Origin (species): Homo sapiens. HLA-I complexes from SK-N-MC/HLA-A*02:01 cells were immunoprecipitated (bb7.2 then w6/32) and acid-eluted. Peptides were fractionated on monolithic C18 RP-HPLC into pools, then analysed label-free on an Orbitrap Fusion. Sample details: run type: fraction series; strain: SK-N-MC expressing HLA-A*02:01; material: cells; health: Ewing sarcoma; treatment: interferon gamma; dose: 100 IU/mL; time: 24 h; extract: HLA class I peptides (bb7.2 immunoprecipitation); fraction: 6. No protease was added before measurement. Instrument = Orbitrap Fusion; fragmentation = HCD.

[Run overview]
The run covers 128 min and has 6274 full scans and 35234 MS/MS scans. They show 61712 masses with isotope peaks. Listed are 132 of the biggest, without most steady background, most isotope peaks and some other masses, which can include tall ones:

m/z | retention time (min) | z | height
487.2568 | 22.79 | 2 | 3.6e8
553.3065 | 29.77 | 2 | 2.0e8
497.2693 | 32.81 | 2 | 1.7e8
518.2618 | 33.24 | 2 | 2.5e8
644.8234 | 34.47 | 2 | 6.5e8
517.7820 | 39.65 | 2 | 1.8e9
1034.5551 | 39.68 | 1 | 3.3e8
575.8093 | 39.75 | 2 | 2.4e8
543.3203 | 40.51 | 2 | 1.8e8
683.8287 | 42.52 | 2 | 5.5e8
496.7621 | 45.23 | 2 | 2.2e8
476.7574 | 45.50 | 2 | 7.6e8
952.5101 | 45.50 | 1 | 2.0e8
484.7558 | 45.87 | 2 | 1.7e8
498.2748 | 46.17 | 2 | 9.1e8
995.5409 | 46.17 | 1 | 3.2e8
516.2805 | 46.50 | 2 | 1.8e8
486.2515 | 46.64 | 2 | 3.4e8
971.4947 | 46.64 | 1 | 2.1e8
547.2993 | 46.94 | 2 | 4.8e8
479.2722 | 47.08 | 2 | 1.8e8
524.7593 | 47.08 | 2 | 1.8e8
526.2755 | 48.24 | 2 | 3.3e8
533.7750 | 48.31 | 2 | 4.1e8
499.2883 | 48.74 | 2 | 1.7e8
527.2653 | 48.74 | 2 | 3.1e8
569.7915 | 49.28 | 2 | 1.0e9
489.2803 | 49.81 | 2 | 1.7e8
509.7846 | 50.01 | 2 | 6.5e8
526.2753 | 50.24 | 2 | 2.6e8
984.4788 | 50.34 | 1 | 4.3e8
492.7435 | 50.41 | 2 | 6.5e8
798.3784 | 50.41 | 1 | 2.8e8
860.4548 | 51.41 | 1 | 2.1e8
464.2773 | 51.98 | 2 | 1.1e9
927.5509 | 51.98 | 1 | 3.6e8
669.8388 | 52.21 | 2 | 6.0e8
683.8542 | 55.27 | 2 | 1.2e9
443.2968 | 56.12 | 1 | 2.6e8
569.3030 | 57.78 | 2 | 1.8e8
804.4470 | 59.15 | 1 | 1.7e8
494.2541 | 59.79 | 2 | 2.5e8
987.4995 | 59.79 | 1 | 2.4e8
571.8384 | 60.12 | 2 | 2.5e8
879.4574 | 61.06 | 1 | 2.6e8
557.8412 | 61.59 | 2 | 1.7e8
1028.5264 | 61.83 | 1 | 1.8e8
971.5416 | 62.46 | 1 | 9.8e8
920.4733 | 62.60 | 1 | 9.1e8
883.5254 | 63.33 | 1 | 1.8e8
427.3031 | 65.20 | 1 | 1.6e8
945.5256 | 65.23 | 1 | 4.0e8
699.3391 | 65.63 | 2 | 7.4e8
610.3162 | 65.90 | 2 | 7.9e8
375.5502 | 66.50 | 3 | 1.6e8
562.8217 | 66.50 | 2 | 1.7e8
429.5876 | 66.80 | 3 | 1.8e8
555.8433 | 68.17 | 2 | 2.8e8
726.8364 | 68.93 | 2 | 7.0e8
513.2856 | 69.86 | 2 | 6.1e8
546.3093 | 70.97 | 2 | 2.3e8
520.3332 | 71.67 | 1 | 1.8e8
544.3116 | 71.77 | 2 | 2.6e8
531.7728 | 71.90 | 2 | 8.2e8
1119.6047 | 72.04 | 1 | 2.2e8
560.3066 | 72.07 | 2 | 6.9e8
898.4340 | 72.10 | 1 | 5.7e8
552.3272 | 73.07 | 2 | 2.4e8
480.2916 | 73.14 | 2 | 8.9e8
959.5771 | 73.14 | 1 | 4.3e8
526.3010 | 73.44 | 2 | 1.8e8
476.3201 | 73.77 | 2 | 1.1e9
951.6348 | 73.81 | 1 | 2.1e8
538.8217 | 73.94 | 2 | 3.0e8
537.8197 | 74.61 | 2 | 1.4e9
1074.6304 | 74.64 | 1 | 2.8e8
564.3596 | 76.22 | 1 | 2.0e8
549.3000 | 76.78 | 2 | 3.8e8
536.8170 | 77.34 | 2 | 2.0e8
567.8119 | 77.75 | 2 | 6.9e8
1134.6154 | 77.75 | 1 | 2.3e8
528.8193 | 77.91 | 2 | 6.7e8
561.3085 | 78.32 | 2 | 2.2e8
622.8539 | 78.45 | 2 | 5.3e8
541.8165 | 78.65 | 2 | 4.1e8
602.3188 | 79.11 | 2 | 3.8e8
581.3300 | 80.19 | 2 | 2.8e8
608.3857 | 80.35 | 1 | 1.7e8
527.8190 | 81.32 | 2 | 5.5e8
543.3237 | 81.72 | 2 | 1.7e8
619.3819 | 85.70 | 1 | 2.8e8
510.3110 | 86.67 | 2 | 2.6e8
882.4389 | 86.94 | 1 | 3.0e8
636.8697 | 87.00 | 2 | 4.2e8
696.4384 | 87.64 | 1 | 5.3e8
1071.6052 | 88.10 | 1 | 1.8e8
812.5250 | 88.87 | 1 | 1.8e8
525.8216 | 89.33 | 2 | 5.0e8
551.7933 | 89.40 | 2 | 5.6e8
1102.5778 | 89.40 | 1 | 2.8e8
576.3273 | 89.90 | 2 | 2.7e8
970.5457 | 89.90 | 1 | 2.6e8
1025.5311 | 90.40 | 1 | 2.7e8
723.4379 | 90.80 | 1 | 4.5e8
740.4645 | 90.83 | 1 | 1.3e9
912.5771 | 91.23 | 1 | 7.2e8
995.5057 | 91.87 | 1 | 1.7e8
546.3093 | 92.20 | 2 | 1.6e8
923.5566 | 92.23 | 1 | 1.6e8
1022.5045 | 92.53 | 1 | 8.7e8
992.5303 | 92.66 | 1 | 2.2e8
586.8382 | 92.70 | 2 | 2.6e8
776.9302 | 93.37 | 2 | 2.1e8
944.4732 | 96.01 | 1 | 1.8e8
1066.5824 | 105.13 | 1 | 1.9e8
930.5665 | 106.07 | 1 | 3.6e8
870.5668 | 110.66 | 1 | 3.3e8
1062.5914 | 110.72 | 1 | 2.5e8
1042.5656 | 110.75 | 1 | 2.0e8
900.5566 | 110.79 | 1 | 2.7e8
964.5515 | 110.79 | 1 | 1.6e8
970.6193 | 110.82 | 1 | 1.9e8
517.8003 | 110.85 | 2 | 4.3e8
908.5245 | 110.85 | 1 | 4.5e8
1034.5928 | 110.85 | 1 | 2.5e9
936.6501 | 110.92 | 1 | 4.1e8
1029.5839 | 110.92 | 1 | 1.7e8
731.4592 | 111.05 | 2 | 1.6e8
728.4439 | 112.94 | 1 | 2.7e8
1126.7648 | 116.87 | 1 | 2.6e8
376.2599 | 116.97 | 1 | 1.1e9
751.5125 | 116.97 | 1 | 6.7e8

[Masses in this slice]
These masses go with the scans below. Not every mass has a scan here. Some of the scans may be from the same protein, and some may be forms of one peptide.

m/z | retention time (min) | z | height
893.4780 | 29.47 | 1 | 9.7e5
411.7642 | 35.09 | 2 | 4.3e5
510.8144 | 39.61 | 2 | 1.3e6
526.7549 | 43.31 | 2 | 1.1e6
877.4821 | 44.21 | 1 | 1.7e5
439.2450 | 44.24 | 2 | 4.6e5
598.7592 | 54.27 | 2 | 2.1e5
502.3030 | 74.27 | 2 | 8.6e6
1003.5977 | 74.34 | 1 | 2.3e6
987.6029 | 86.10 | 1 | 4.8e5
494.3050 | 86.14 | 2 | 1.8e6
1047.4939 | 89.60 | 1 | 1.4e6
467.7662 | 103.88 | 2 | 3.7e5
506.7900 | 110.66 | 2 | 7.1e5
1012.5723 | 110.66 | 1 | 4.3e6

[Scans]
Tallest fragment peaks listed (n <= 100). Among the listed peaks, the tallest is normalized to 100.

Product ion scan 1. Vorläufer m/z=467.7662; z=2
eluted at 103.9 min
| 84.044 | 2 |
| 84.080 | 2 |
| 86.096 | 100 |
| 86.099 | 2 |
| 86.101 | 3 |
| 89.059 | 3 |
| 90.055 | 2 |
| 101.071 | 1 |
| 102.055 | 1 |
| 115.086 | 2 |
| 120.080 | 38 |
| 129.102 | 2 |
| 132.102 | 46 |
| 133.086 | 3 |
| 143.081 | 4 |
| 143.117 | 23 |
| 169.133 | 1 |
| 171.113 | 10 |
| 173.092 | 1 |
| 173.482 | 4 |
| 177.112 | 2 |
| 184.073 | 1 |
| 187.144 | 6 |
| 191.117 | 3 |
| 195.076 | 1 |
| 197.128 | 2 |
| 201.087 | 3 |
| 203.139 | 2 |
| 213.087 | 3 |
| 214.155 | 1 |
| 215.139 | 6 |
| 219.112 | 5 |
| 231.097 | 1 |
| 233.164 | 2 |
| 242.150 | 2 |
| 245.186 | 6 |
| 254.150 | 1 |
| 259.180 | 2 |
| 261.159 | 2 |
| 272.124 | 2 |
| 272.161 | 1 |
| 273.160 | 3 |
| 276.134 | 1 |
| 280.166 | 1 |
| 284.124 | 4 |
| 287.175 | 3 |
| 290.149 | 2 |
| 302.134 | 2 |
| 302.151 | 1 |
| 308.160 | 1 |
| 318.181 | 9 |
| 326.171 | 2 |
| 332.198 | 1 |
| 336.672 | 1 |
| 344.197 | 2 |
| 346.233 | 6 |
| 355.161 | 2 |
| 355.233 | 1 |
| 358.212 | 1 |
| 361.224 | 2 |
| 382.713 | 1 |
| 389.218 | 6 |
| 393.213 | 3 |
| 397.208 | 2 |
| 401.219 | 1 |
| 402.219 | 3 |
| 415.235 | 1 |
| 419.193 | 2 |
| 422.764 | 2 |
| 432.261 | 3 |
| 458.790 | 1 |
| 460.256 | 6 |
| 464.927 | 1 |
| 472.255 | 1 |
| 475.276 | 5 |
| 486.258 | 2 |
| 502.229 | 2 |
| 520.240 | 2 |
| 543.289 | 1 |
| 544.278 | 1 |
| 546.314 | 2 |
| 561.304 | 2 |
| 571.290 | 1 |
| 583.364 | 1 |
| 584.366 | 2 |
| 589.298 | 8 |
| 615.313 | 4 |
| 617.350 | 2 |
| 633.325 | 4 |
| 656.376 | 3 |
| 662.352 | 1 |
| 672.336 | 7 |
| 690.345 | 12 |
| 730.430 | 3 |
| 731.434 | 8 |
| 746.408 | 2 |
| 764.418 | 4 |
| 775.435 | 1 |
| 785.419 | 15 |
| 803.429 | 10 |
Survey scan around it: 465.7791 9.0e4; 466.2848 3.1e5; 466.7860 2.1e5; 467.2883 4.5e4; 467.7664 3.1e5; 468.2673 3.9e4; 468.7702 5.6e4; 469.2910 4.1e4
Hits:
1) GLFAAETLL - very high, 99%
Ions assigned: 84.044 immonium E-H2O, 86.096 immonium L/I, 102.055 immonium E, 115.086 AA-CO internal, 120.080 immonium F, 132.102 y1, 143.081 AA internal, 143.117 a2, 171.113 b2, 173.092 AE-CO internal, 187.144 TL-CO internal, 191.117 FA-CO internal, 197.128 TL-H2O internal, 201.087 AE internal, 213.087 ET-H2O internal, 215.139 TL internal, 219.112 FA internal, 231.097 ET internal, 233.164 LF-CO internal, 245.186 y2, 261.159 LF internal, 272.124 AAE internal, 284.124 AET-H2O internal, 290.149 FAA internal, 302.134 AET internal, 318.181 b3, 332.198 LFA internal, 346.233 y3, 361.224 a4, 389.218 b4, 419.193 FAAE internal, 432.261 a5, 460.256 b5, 475.276 y4, 546.314 y5, 561.304 a6, 571.290 b6-H2O, 589.298 b6, 617.350 y6, 662.352 a7, 672.336 b7-H2O, 690.345 b7, 746.408 y7-H2O, 764.418 y7, 775.435 a8, 785.419 b8-H2O, 803.429 b8

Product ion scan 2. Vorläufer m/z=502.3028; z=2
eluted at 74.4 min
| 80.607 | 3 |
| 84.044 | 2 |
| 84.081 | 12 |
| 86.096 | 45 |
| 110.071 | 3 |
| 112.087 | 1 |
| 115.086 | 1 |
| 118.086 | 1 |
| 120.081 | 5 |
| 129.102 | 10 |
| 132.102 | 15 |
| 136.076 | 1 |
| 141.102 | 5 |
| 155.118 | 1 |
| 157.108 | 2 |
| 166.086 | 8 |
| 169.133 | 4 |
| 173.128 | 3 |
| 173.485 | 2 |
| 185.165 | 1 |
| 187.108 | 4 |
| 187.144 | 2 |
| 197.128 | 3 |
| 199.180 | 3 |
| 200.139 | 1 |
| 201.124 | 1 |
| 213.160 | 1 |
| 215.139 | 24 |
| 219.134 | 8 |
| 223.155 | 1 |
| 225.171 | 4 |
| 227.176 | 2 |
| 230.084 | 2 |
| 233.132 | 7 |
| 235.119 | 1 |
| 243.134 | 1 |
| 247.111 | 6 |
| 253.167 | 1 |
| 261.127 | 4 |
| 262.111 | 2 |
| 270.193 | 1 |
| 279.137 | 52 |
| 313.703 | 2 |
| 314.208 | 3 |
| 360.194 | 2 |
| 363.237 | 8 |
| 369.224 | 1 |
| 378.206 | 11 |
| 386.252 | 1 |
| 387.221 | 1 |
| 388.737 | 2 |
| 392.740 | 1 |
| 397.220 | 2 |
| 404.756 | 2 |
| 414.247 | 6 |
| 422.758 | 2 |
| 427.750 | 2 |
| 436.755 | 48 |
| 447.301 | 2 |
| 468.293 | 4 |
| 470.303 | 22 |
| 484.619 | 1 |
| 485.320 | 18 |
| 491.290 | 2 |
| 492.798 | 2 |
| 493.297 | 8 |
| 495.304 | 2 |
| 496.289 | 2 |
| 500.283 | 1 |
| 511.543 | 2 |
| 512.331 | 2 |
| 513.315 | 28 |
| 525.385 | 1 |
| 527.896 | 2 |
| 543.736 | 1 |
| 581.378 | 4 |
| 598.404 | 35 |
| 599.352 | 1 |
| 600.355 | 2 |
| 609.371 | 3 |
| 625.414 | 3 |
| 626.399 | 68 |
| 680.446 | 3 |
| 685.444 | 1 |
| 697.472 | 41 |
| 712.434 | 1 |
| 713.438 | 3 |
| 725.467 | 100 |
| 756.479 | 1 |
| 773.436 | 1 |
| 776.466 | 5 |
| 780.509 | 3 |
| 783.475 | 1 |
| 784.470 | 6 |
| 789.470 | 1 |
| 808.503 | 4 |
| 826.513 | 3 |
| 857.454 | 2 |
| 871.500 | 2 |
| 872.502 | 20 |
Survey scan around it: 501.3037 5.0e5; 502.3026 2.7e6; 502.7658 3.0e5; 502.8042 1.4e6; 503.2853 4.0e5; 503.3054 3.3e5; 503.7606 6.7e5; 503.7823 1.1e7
Hits:
1) RLGSVLVM[+15.9949]L - very high, 99%
Ions assigned: 86.096 immonium L/I, 112.087 immonium R-NH3, 132.102 y1, 185.165 VL-CO internal, 187.108 SV internal, 213.160 VL internal, 215.139 y2-CH4SO, 247.111 VM[+15.9949] internal, 253.167 b2-NH3, 261.127 y2-H2O, 270.193 b2, 279.137 y2, 313.703 b6++, 314.208 y3-CH4SO, 360.194 y3-H2O, 363.237 b7++, 378.206 y3, 386.252 a4, 397.220 b4-NH3, 414.247 b4, 427.750 b8-H2O++, 436.755 b8++, 470.303 precursor-CH4SO++, 485.320 a5, 491.290 y4, 493.297 precursor-H2O++, 495.304 b5-H2O, 496.289 b5-NH3, 513.315 b5, 598.404 a6, 609.371 b6-NH3, 626.399 b6, 697.472 a7, 725.467 b7, 808.503 b8-CH4SO, 872.502 b8

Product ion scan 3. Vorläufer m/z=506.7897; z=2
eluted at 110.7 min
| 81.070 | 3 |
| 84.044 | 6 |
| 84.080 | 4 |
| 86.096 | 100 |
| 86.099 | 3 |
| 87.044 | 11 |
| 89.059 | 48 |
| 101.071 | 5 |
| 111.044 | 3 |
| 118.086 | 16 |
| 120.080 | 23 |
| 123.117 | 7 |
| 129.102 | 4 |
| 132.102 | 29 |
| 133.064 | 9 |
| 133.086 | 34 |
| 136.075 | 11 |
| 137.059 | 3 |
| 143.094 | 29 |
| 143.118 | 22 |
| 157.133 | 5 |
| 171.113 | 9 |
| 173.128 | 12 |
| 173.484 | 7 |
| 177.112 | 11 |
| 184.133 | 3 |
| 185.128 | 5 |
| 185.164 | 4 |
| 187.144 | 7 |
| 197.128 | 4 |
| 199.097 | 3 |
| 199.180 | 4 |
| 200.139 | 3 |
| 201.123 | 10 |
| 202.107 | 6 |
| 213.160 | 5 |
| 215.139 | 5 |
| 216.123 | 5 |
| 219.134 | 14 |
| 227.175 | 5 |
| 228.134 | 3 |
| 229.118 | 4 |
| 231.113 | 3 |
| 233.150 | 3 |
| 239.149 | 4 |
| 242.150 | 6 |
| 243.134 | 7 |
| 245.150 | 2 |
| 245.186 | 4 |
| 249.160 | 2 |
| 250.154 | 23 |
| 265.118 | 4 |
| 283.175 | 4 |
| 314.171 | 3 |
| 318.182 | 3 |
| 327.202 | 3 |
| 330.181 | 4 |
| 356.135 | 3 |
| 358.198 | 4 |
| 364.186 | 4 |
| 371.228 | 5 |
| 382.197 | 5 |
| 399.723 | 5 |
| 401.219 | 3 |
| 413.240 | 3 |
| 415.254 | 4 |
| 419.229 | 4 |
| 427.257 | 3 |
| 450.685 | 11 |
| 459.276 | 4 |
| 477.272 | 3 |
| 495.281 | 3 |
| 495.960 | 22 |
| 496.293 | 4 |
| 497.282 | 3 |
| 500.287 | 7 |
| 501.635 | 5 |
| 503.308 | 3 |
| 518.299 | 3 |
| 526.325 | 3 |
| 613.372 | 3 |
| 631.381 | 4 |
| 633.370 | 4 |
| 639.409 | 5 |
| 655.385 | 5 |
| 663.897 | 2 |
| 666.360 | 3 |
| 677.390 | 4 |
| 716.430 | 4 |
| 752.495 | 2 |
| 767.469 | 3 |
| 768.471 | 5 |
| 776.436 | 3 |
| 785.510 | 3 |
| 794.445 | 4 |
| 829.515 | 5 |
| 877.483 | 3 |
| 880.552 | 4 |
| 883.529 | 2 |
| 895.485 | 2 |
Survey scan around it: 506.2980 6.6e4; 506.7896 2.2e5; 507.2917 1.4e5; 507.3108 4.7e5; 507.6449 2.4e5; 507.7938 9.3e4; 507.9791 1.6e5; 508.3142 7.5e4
Hits:
1) GLFTVLYTV - very high, 99%
Ions assigned: 86.096 immonium L/I, 118.086 y1, 120.080 immonium F, 136.075 immonium Y, 143.118 a2, 171.113 b2, 201.123 y2-H2O, 219.134 y2, 318.182 b3, 364.186 y3-H2O, 382.197 y3, 401.219 b4-H2O, 419.229 b4, 477.272 y4-H2O, 495.281 y4, 500.287 b5-H2O, 518.299 b5, 613.372 b6-H2O, 631.381 b6, 677.390 y6-H2O, 776.436 b7-H2O, 794.445 b7, 877.483 b8-H2O, 895.485 b8

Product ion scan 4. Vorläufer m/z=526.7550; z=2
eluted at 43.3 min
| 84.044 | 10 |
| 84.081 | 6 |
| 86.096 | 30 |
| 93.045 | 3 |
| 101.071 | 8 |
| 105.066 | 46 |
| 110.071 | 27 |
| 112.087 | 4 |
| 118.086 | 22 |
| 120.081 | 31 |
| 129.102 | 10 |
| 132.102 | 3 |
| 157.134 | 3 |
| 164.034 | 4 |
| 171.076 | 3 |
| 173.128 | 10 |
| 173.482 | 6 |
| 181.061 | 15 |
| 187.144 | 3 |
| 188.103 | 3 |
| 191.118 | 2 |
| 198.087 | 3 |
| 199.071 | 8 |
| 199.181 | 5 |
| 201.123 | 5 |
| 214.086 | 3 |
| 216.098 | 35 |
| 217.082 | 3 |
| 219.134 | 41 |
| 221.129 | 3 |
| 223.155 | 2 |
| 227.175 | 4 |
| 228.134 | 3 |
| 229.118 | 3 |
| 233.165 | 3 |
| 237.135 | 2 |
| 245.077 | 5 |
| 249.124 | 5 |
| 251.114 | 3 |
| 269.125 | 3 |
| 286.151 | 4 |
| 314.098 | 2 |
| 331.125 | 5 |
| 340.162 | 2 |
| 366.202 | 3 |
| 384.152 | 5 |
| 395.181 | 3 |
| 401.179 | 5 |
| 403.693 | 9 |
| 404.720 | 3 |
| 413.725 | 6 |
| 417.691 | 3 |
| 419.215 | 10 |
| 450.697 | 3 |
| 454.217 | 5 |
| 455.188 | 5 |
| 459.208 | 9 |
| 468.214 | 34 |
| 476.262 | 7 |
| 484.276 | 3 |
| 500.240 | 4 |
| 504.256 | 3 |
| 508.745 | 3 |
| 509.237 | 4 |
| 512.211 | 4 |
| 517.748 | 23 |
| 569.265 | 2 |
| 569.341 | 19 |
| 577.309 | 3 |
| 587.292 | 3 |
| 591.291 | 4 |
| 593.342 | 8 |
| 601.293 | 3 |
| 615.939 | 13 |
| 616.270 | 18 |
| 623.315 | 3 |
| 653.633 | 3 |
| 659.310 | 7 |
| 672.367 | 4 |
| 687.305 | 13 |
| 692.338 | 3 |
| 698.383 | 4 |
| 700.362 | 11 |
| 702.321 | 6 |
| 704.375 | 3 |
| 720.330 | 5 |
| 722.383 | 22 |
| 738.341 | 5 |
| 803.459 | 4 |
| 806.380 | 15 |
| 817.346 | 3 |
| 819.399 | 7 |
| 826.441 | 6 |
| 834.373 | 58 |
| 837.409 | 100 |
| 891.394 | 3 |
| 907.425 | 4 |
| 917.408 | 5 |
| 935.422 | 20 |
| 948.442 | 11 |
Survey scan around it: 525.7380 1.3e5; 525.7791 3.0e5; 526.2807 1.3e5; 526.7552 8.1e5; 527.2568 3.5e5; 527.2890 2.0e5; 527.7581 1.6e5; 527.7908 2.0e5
Hits:
1) SQDERAFTV - very high, 99%
Ions assigned: 84.044 immonium E-H2O, 101.071 immonium Q, 112.087 immonium R-NH3, 118.086 y1, 120.081 immonium F, 188.103 a2, 198.087 b2-H2O, 199.071 b2-NH3, 201.123 y2-H2O, 216.098 b2, 217.082 DE-CO internal, 219.134 y2, 221.129 FT-CO internal, 245.077 DE internal, 249.124 FT internal, 286.151 ER internal, 314.098 b3-NH3, 331.125 b3, 366.202 y3, 401.179 DER internal, 417.691 b7++, 459.208 b8-H2O++, 468.214 b8++, 476.262 RAFT internal, 504.256 ERAF internal, 517.748 precursor-H2O++, 593.342 y5, 616.270 b5, 659.310 a6, 687.305 b6, 704.375 y6-H2O, 722.383 y6, 806.380 a7, 817.346 b7-NH3, 819.399 y7-H2O, 834.373 b7, 837.409 y7, 907.425 a8, 917.408 b8-H2O, 935.422 b8, 948.442 y8-NH3

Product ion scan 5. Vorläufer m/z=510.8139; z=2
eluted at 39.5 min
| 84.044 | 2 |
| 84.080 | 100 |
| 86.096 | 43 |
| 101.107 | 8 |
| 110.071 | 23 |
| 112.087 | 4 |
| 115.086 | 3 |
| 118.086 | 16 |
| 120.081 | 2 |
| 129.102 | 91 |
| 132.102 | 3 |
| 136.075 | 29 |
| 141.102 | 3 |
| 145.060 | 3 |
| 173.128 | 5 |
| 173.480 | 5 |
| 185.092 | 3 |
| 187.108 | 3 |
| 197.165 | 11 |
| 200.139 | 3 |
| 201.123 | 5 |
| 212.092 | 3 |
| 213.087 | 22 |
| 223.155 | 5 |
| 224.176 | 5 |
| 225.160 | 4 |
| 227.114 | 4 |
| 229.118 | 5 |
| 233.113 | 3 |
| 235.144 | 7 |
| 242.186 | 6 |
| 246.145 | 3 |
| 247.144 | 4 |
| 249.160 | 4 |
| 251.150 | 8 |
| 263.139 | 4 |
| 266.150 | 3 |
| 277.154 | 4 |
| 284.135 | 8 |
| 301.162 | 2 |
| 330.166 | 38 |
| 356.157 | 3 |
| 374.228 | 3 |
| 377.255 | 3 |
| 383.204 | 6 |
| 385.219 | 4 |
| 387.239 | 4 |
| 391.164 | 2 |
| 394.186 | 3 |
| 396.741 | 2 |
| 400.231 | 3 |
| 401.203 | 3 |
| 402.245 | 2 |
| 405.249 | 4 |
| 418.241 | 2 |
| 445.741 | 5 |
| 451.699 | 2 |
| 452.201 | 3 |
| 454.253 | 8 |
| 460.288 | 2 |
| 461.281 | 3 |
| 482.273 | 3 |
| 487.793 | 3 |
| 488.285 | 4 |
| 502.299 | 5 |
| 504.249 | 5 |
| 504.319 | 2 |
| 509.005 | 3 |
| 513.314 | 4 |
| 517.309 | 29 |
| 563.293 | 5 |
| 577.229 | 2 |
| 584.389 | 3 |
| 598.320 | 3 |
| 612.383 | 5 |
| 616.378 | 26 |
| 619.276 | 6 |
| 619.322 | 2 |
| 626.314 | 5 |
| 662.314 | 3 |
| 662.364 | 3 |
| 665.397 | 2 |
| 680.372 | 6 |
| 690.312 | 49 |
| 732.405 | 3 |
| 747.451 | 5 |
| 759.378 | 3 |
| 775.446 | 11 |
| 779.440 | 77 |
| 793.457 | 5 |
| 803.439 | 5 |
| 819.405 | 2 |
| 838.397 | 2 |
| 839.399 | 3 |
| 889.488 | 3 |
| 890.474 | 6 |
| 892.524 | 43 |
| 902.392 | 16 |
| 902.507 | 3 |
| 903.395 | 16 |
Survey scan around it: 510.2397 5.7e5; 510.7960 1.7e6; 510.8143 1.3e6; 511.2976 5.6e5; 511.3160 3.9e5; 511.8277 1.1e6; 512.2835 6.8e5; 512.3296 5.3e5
Hits:
1) KLYVGSRVV - very high, 99%
Ions assigned: 84.080 immonium K-NH3, 86.096 immonium L/I, 101.107 a1, 112.087 immonium R-NH3, 118.086 y1, 136.075 immonium Y, 224.176 b2-H2O, 225.160 b2-NH3, 242.186 b2, 301.162 GSR internal, 377.255 a3, 387.239 b3-H2O, 400.231 VGSR internal, 405.249 b3, 460.288 y4, 502.299 precursor-NH3++, 504.319 b4, 517.309 y5, 616.378 y6, 779.440 y7, 892.524 y8

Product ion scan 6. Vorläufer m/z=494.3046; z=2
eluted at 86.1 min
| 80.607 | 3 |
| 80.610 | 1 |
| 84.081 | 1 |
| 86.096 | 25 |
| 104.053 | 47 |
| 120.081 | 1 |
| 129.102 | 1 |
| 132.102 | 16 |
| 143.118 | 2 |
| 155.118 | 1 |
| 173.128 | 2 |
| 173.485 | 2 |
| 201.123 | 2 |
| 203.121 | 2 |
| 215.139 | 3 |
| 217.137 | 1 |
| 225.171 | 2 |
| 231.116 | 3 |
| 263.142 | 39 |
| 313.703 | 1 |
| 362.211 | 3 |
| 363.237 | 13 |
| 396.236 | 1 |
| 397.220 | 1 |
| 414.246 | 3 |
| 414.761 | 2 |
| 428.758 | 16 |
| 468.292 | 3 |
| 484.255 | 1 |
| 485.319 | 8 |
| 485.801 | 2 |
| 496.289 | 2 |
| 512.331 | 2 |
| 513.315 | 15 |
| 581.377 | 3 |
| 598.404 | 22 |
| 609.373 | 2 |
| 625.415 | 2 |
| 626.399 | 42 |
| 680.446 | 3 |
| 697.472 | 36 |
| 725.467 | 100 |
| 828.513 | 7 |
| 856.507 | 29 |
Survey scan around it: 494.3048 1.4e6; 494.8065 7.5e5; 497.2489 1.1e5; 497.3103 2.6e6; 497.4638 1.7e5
Against scan 2, the neutral mass is about 16.00 Da lighter. Shared peaks include scan 2's b4, b5, b6, b6++, b7, b7++ and y1. Moved by the same mass, divided by the ion's charge: scan 2's b8 to 856.507, b8++ to 428.758, y2 to 263.142, y3 to 362.211.
Hits:
1) RLGSVLVML - very high, 98%
Ions assigned: 86.096 immonium L/I, 104.053 immonium M, 132.102 y1, 203.121 VM-CO internal, 231.116 VM internal, 263.142 y2, 313.703 b6++, 362.211 y3, 363.237 b7++, 396.236 b4-H2O, 397.220 b4-NH3, 414.246 b4, 428.758 b8++, 485.319 a5, 496.289 b5-NH3, 513.315 b5, 598.404 a6, 609.373 b6-NH3, 626.399 b6, 697.472 a7, 725.467 b7, 828.513 a8, 856.507 b8

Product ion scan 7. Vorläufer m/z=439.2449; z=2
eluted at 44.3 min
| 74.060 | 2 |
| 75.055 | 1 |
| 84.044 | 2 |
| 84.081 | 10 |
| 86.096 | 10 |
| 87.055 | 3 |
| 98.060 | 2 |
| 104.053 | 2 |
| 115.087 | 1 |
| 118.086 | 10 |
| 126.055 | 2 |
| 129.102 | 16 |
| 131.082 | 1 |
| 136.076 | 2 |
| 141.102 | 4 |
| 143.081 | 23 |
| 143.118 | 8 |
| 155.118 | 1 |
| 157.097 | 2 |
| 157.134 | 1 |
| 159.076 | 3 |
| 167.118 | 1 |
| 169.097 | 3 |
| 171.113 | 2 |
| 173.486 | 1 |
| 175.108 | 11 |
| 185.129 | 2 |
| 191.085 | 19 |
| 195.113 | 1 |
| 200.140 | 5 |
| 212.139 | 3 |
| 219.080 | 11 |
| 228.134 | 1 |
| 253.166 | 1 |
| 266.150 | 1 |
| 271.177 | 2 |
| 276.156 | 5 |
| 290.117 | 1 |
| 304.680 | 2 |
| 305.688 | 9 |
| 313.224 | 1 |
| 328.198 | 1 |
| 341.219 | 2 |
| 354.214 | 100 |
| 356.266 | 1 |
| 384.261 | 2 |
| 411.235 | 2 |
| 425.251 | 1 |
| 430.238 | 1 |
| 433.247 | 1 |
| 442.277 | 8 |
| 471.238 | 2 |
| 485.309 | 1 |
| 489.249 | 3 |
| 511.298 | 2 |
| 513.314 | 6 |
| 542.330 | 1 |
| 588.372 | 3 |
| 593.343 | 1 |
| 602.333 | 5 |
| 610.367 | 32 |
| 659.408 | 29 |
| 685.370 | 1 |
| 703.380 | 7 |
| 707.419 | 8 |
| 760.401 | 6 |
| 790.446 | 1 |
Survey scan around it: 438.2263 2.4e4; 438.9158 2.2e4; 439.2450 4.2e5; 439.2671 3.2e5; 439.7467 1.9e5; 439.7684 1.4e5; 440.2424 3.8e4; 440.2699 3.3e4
Hits:
1) SMAKAITGV - very high, 99%
Ions assigned: 74.060 immonium T, 84.081 immonium K-NH3, 86.096 immonium L/I, 104.053 immonium M, 118.086 y1, 157.097 y2-H2O, 175.108 y2, 191.085 a2, 219.080 b2, 271.177 AKA internal, 276.156 y3, 290.117 b3, 313.224 KAI internal, 384.261 AKAI internal, 430.238 precursor-H2O++, 471.238 b5-H2O, 489.249 b5, 588.372 y6, 602.333 b6, 659.408 y7, 685.370 b7-H2O, 703.380 b7, 760.401 b8, 790.446 y8

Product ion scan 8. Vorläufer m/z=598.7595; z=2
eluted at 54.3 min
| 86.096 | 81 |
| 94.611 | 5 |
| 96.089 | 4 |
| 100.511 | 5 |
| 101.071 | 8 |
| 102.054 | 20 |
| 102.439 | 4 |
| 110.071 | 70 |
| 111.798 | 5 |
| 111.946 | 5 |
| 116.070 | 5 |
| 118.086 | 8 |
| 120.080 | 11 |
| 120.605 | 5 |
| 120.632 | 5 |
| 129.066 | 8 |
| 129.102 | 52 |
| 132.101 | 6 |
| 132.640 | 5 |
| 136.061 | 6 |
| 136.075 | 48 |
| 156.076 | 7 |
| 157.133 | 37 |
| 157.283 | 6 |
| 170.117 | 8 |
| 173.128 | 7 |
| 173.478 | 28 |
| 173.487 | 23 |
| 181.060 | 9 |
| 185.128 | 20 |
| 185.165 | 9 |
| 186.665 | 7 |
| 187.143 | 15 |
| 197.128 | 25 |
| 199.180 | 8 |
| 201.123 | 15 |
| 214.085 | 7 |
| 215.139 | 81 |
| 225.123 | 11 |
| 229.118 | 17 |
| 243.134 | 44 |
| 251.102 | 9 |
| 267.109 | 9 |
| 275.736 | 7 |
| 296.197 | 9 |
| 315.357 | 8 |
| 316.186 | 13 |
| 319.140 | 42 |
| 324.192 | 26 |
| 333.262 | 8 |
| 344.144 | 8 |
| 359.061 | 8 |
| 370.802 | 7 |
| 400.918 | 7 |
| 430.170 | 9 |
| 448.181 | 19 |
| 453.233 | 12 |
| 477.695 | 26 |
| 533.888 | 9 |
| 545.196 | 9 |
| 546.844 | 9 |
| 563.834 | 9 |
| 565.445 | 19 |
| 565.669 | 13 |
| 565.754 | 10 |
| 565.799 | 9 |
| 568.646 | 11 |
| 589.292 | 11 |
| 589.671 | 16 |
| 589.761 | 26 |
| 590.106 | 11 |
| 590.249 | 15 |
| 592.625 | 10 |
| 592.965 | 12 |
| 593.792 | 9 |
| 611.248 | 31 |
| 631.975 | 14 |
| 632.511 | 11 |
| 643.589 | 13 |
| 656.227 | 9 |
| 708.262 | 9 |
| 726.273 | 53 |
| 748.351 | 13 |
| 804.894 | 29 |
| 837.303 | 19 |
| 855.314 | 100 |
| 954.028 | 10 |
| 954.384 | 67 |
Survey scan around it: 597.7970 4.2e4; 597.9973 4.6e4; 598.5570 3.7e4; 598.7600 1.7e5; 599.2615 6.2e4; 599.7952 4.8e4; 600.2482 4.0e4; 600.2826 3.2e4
Hits:
1) ELVEDYEHY - very high, 99%
Ions assigned: 86.096 immonium L/I, 102.054 a1, 110.071 immonium H, 136.075 immonium Y, 201.123 VE-CO internal, 215.139 a2, 225.123 b2-H2O, 229.118 VE internal, 243.134 b2, 267.109 EH internal, 319.140 y2, 324.192 b3-H2O, 344.144 VED internal, 430.170 y3-H2O, 448.181 y3, 453.233 b4-H2O, 477.695 y7++, 545.196 DYEH internal, 590.249 precursor-NH3++, 611.248 y4, 708.262 y5-H2O, 726.273 y5, 837.303 y6-H2O, 855.314 y6, 954.384 y7

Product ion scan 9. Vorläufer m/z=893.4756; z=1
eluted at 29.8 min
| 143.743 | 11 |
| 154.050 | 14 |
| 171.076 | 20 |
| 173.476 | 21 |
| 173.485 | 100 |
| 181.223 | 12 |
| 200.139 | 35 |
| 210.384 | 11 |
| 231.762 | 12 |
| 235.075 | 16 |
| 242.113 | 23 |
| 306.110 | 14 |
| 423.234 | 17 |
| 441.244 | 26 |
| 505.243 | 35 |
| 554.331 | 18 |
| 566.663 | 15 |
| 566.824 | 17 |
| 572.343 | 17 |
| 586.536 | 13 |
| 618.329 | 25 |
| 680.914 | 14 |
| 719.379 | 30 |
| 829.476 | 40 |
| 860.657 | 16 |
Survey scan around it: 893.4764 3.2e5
Relative to scan 7, the neutral mass is about 15.99 Da heavier. Shifted by that mass: that scan's b2 to 235.075, b3 to 306.110, b5 to 505.243, b6 to 618.329, b7 to 719.379.
Hits:
1) SM[+15.9949]AKAITGV - very high, 98%
Ions assigned: 171.076 b2-CH4SO, 235.075 b2, 242.113 b3-CH4SO, 306.110 b3, 441.244 b5-CH4SO, 505.243 b5, 554.331 b6-CH4SO, 618.329 b6, 719.379 b7, 829.476 precursor-CH4SO

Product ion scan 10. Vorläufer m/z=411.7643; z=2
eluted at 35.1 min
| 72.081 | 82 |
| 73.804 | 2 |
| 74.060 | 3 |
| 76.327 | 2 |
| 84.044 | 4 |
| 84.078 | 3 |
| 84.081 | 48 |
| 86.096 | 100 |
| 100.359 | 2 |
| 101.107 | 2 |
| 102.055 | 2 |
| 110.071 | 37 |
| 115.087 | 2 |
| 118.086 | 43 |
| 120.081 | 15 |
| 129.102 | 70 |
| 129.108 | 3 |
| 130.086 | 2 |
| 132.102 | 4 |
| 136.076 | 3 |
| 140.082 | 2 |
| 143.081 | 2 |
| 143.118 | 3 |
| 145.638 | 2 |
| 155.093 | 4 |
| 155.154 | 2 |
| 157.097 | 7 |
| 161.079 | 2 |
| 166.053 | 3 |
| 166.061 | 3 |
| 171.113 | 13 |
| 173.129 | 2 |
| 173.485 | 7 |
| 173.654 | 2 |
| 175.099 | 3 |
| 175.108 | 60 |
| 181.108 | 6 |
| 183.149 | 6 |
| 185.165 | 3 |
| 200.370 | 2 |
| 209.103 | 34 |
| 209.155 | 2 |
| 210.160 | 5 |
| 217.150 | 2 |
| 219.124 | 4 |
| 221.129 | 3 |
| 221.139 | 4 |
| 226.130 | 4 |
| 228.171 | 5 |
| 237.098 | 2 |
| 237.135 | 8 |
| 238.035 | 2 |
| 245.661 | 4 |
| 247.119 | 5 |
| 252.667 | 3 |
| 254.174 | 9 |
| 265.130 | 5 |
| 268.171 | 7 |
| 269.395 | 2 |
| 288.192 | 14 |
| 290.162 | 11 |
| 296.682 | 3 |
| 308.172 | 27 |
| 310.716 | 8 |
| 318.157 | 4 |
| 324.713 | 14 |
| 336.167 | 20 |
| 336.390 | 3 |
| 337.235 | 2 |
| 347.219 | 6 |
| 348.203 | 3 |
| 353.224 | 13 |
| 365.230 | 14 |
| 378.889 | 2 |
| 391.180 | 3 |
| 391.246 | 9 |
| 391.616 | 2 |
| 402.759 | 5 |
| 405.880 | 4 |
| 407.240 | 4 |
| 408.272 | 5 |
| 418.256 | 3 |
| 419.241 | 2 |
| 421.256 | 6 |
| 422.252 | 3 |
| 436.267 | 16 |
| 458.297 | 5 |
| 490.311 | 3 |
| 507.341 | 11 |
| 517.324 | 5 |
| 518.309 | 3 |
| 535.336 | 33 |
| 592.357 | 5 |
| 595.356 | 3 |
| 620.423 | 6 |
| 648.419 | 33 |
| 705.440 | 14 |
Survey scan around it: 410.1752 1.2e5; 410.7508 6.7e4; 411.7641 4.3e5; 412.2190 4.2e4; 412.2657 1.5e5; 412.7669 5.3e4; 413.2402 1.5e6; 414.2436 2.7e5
Hits:
1) KVHAVIGV - very high, 99%
Ions assigned: 72.081 immonium V, 84.081 immonium K-NH3, 86.096 immonium L/I, 101.107 a1, 110.071 immonium H, 118.086 y1, 143.118 AV-CO internal, 157.097 y2-H2O, 171.113 AV internal, 175.108 y2, 181.108 HA-CO internal, 209.103 HA internal, 210.160 b2-H2O, 228.171 b2, 237.135 VH internal, 268.171 b5++, 288.192 y3, 308.172 VHA internal, 324.713 b6++, 337.235 a3, 347.219 b3-H2O, 348.203 b3-NH3, 353.224 b7++, 365.230 b3, 402.759 precursor-H2O++, 407.240 VHAV internal, 408.272 a4, 418.256 b4-H2O, 419.241 b4-NH3, 421.256 HAVI internal, 436.267 b4, 458.297 y5, 507.341 a5, 517.324 b5-H2O, 518.309 b5-NH3, 535.336 b5, 595.356 y6, 620.423 a6, 648.419 b6, 705.440 b7

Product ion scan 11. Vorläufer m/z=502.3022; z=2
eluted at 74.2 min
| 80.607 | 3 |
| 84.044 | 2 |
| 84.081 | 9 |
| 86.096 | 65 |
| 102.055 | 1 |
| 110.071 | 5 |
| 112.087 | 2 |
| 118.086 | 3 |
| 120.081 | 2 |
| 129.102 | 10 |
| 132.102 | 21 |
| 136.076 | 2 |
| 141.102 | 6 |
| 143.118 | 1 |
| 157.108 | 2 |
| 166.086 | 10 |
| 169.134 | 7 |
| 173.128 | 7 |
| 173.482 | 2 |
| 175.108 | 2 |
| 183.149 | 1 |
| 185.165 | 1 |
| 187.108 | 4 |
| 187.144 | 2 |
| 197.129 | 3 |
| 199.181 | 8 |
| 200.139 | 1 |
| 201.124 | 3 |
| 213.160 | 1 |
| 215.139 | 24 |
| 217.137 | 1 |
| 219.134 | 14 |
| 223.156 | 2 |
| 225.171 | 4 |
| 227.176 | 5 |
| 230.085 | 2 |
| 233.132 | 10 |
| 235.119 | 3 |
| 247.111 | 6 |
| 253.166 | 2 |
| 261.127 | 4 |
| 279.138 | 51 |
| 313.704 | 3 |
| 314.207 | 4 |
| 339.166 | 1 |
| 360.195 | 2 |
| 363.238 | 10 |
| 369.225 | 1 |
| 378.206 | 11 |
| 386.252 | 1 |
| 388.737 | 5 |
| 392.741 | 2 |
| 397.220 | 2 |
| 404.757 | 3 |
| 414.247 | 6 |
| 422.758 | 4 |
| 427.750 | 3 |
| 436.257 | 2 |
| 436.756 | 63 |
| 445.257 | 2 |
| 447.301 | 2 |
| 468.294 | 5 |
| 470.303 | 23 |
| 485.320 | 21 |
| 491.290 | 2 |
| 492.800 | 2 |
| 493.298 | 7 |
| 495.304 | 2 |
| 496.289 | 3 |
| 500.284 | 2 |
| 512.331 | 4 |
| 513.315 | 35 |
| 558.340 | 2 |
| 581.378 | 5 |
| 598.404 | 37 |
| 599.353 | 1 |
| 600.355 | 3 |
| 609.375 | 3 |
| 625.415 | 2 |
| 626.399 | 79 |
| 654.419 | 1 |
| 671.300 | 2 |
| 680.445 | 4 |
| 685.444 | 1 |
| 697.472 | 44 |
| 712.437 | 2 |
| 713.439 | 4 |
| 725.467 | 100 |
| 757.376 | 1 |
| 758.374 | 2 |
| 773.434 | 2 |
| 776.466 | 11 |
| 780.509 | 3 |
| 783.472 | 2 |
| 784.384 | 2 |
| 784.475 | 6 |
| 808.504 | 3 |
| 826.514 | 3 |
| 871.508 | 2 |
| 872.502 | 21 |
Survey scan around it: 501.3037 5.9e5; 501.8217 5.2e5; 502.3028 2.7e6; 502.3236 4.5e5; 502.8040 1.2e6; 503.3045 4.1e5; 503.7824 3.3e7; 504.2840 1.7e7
Same precursor as scan 2 and at about the same time. The peaks in common include that scan's b7, b7++, b8, b8++, y1, y2, y3 and y4.
Hits:
1) RLGSVLVM[+15.9949]L - very high, 98%
Ions assigned: 86.096 immonium L/I, 112.087 immonium R-NH3, 132.102 y1, 185.165 VL-CO internal, 187.108 SV internal, 213.160 VL internal, 215.139 y2-CH4SO, 247.111 VM[+15.9949] internal, 253.166 b2-NH3, 261.127 y2-H2O, 279.138 y2, 313.704 b6++, 314.207 y3-CH4SO, 360.195 y3-H2O, 363.238 b7++, 378.206 y3, 386.252 a4, 397.220 b4-NH3, 414.247 b4, 427.750 b8-H2O++, 436.756 b8++, 470.303 precursor-CH4SO++, 485.320 a5, 491.290 y4, 493.298 precursor-H2O++, 495.304 b5-H2O, 496.289 b5-NH3, 513.315 b5, 598.404 a6, 609.375 b6-NH3, 626.399 b6, 697.472 a7, 725.467 b7, 808.504 b8-CH4SO, 872.502 b8

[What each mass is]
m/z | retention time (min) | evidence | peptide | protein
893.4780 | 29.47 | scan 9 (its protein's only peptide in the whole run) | SM[+15.9949]AKAITGV | TBK1 (rests on one peptide)
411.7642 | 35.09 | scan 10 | KVHAVIGV | PSMC1
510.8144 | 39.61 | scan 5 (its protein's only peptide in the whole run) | KLYVGSRVV | SETDB1 (rests on one peptide)
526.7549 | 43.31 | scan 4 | SQDERAFTV | FZD8
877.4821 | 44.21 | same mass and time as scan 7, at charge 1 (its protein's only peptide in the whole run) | SMAKAITGV | TBK1 (rests on one peptide)
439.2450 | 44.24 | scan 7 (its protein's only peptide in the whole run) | SMAKAITGV | TBK1 (rests on one peptide)
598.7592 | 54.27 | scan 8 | ELVEDYEHY | DDX20
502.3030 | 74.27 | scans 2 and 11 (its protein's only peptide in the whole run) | RLGSVLVM[+15.9949]L | CNOT11 (rests on one peptide)
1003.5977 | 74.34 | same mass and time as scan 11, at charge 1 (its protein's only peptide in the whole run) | RLGSVLVM[+15.9949]L | CNOT11 (rests on one peptide)
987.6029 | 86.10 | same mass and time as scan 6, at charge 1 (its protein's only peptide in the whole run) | RLGSVLVML | CNOT11 (rests on one peptide)
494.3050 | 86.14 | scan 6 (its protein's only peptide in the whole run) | RLGSVLVML | CNOT11 (rests on one peptide)
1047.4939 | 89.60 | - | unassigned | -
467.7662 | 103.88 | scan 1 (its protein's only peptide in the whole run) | GLFAAETLL | ITK (rests on one peptide)
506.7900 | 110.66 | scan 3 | GLFTVLYTV | FZD8
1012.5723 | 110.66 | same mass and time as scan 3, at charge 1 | GLFTVLYTV | FZD8

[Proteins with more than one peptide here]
- Scans 3 and 4: 2 peptides of Frizzled-8 (FZD8, Q9H461). These scans cover residues 270-278 and 534-542 of its 694 residues.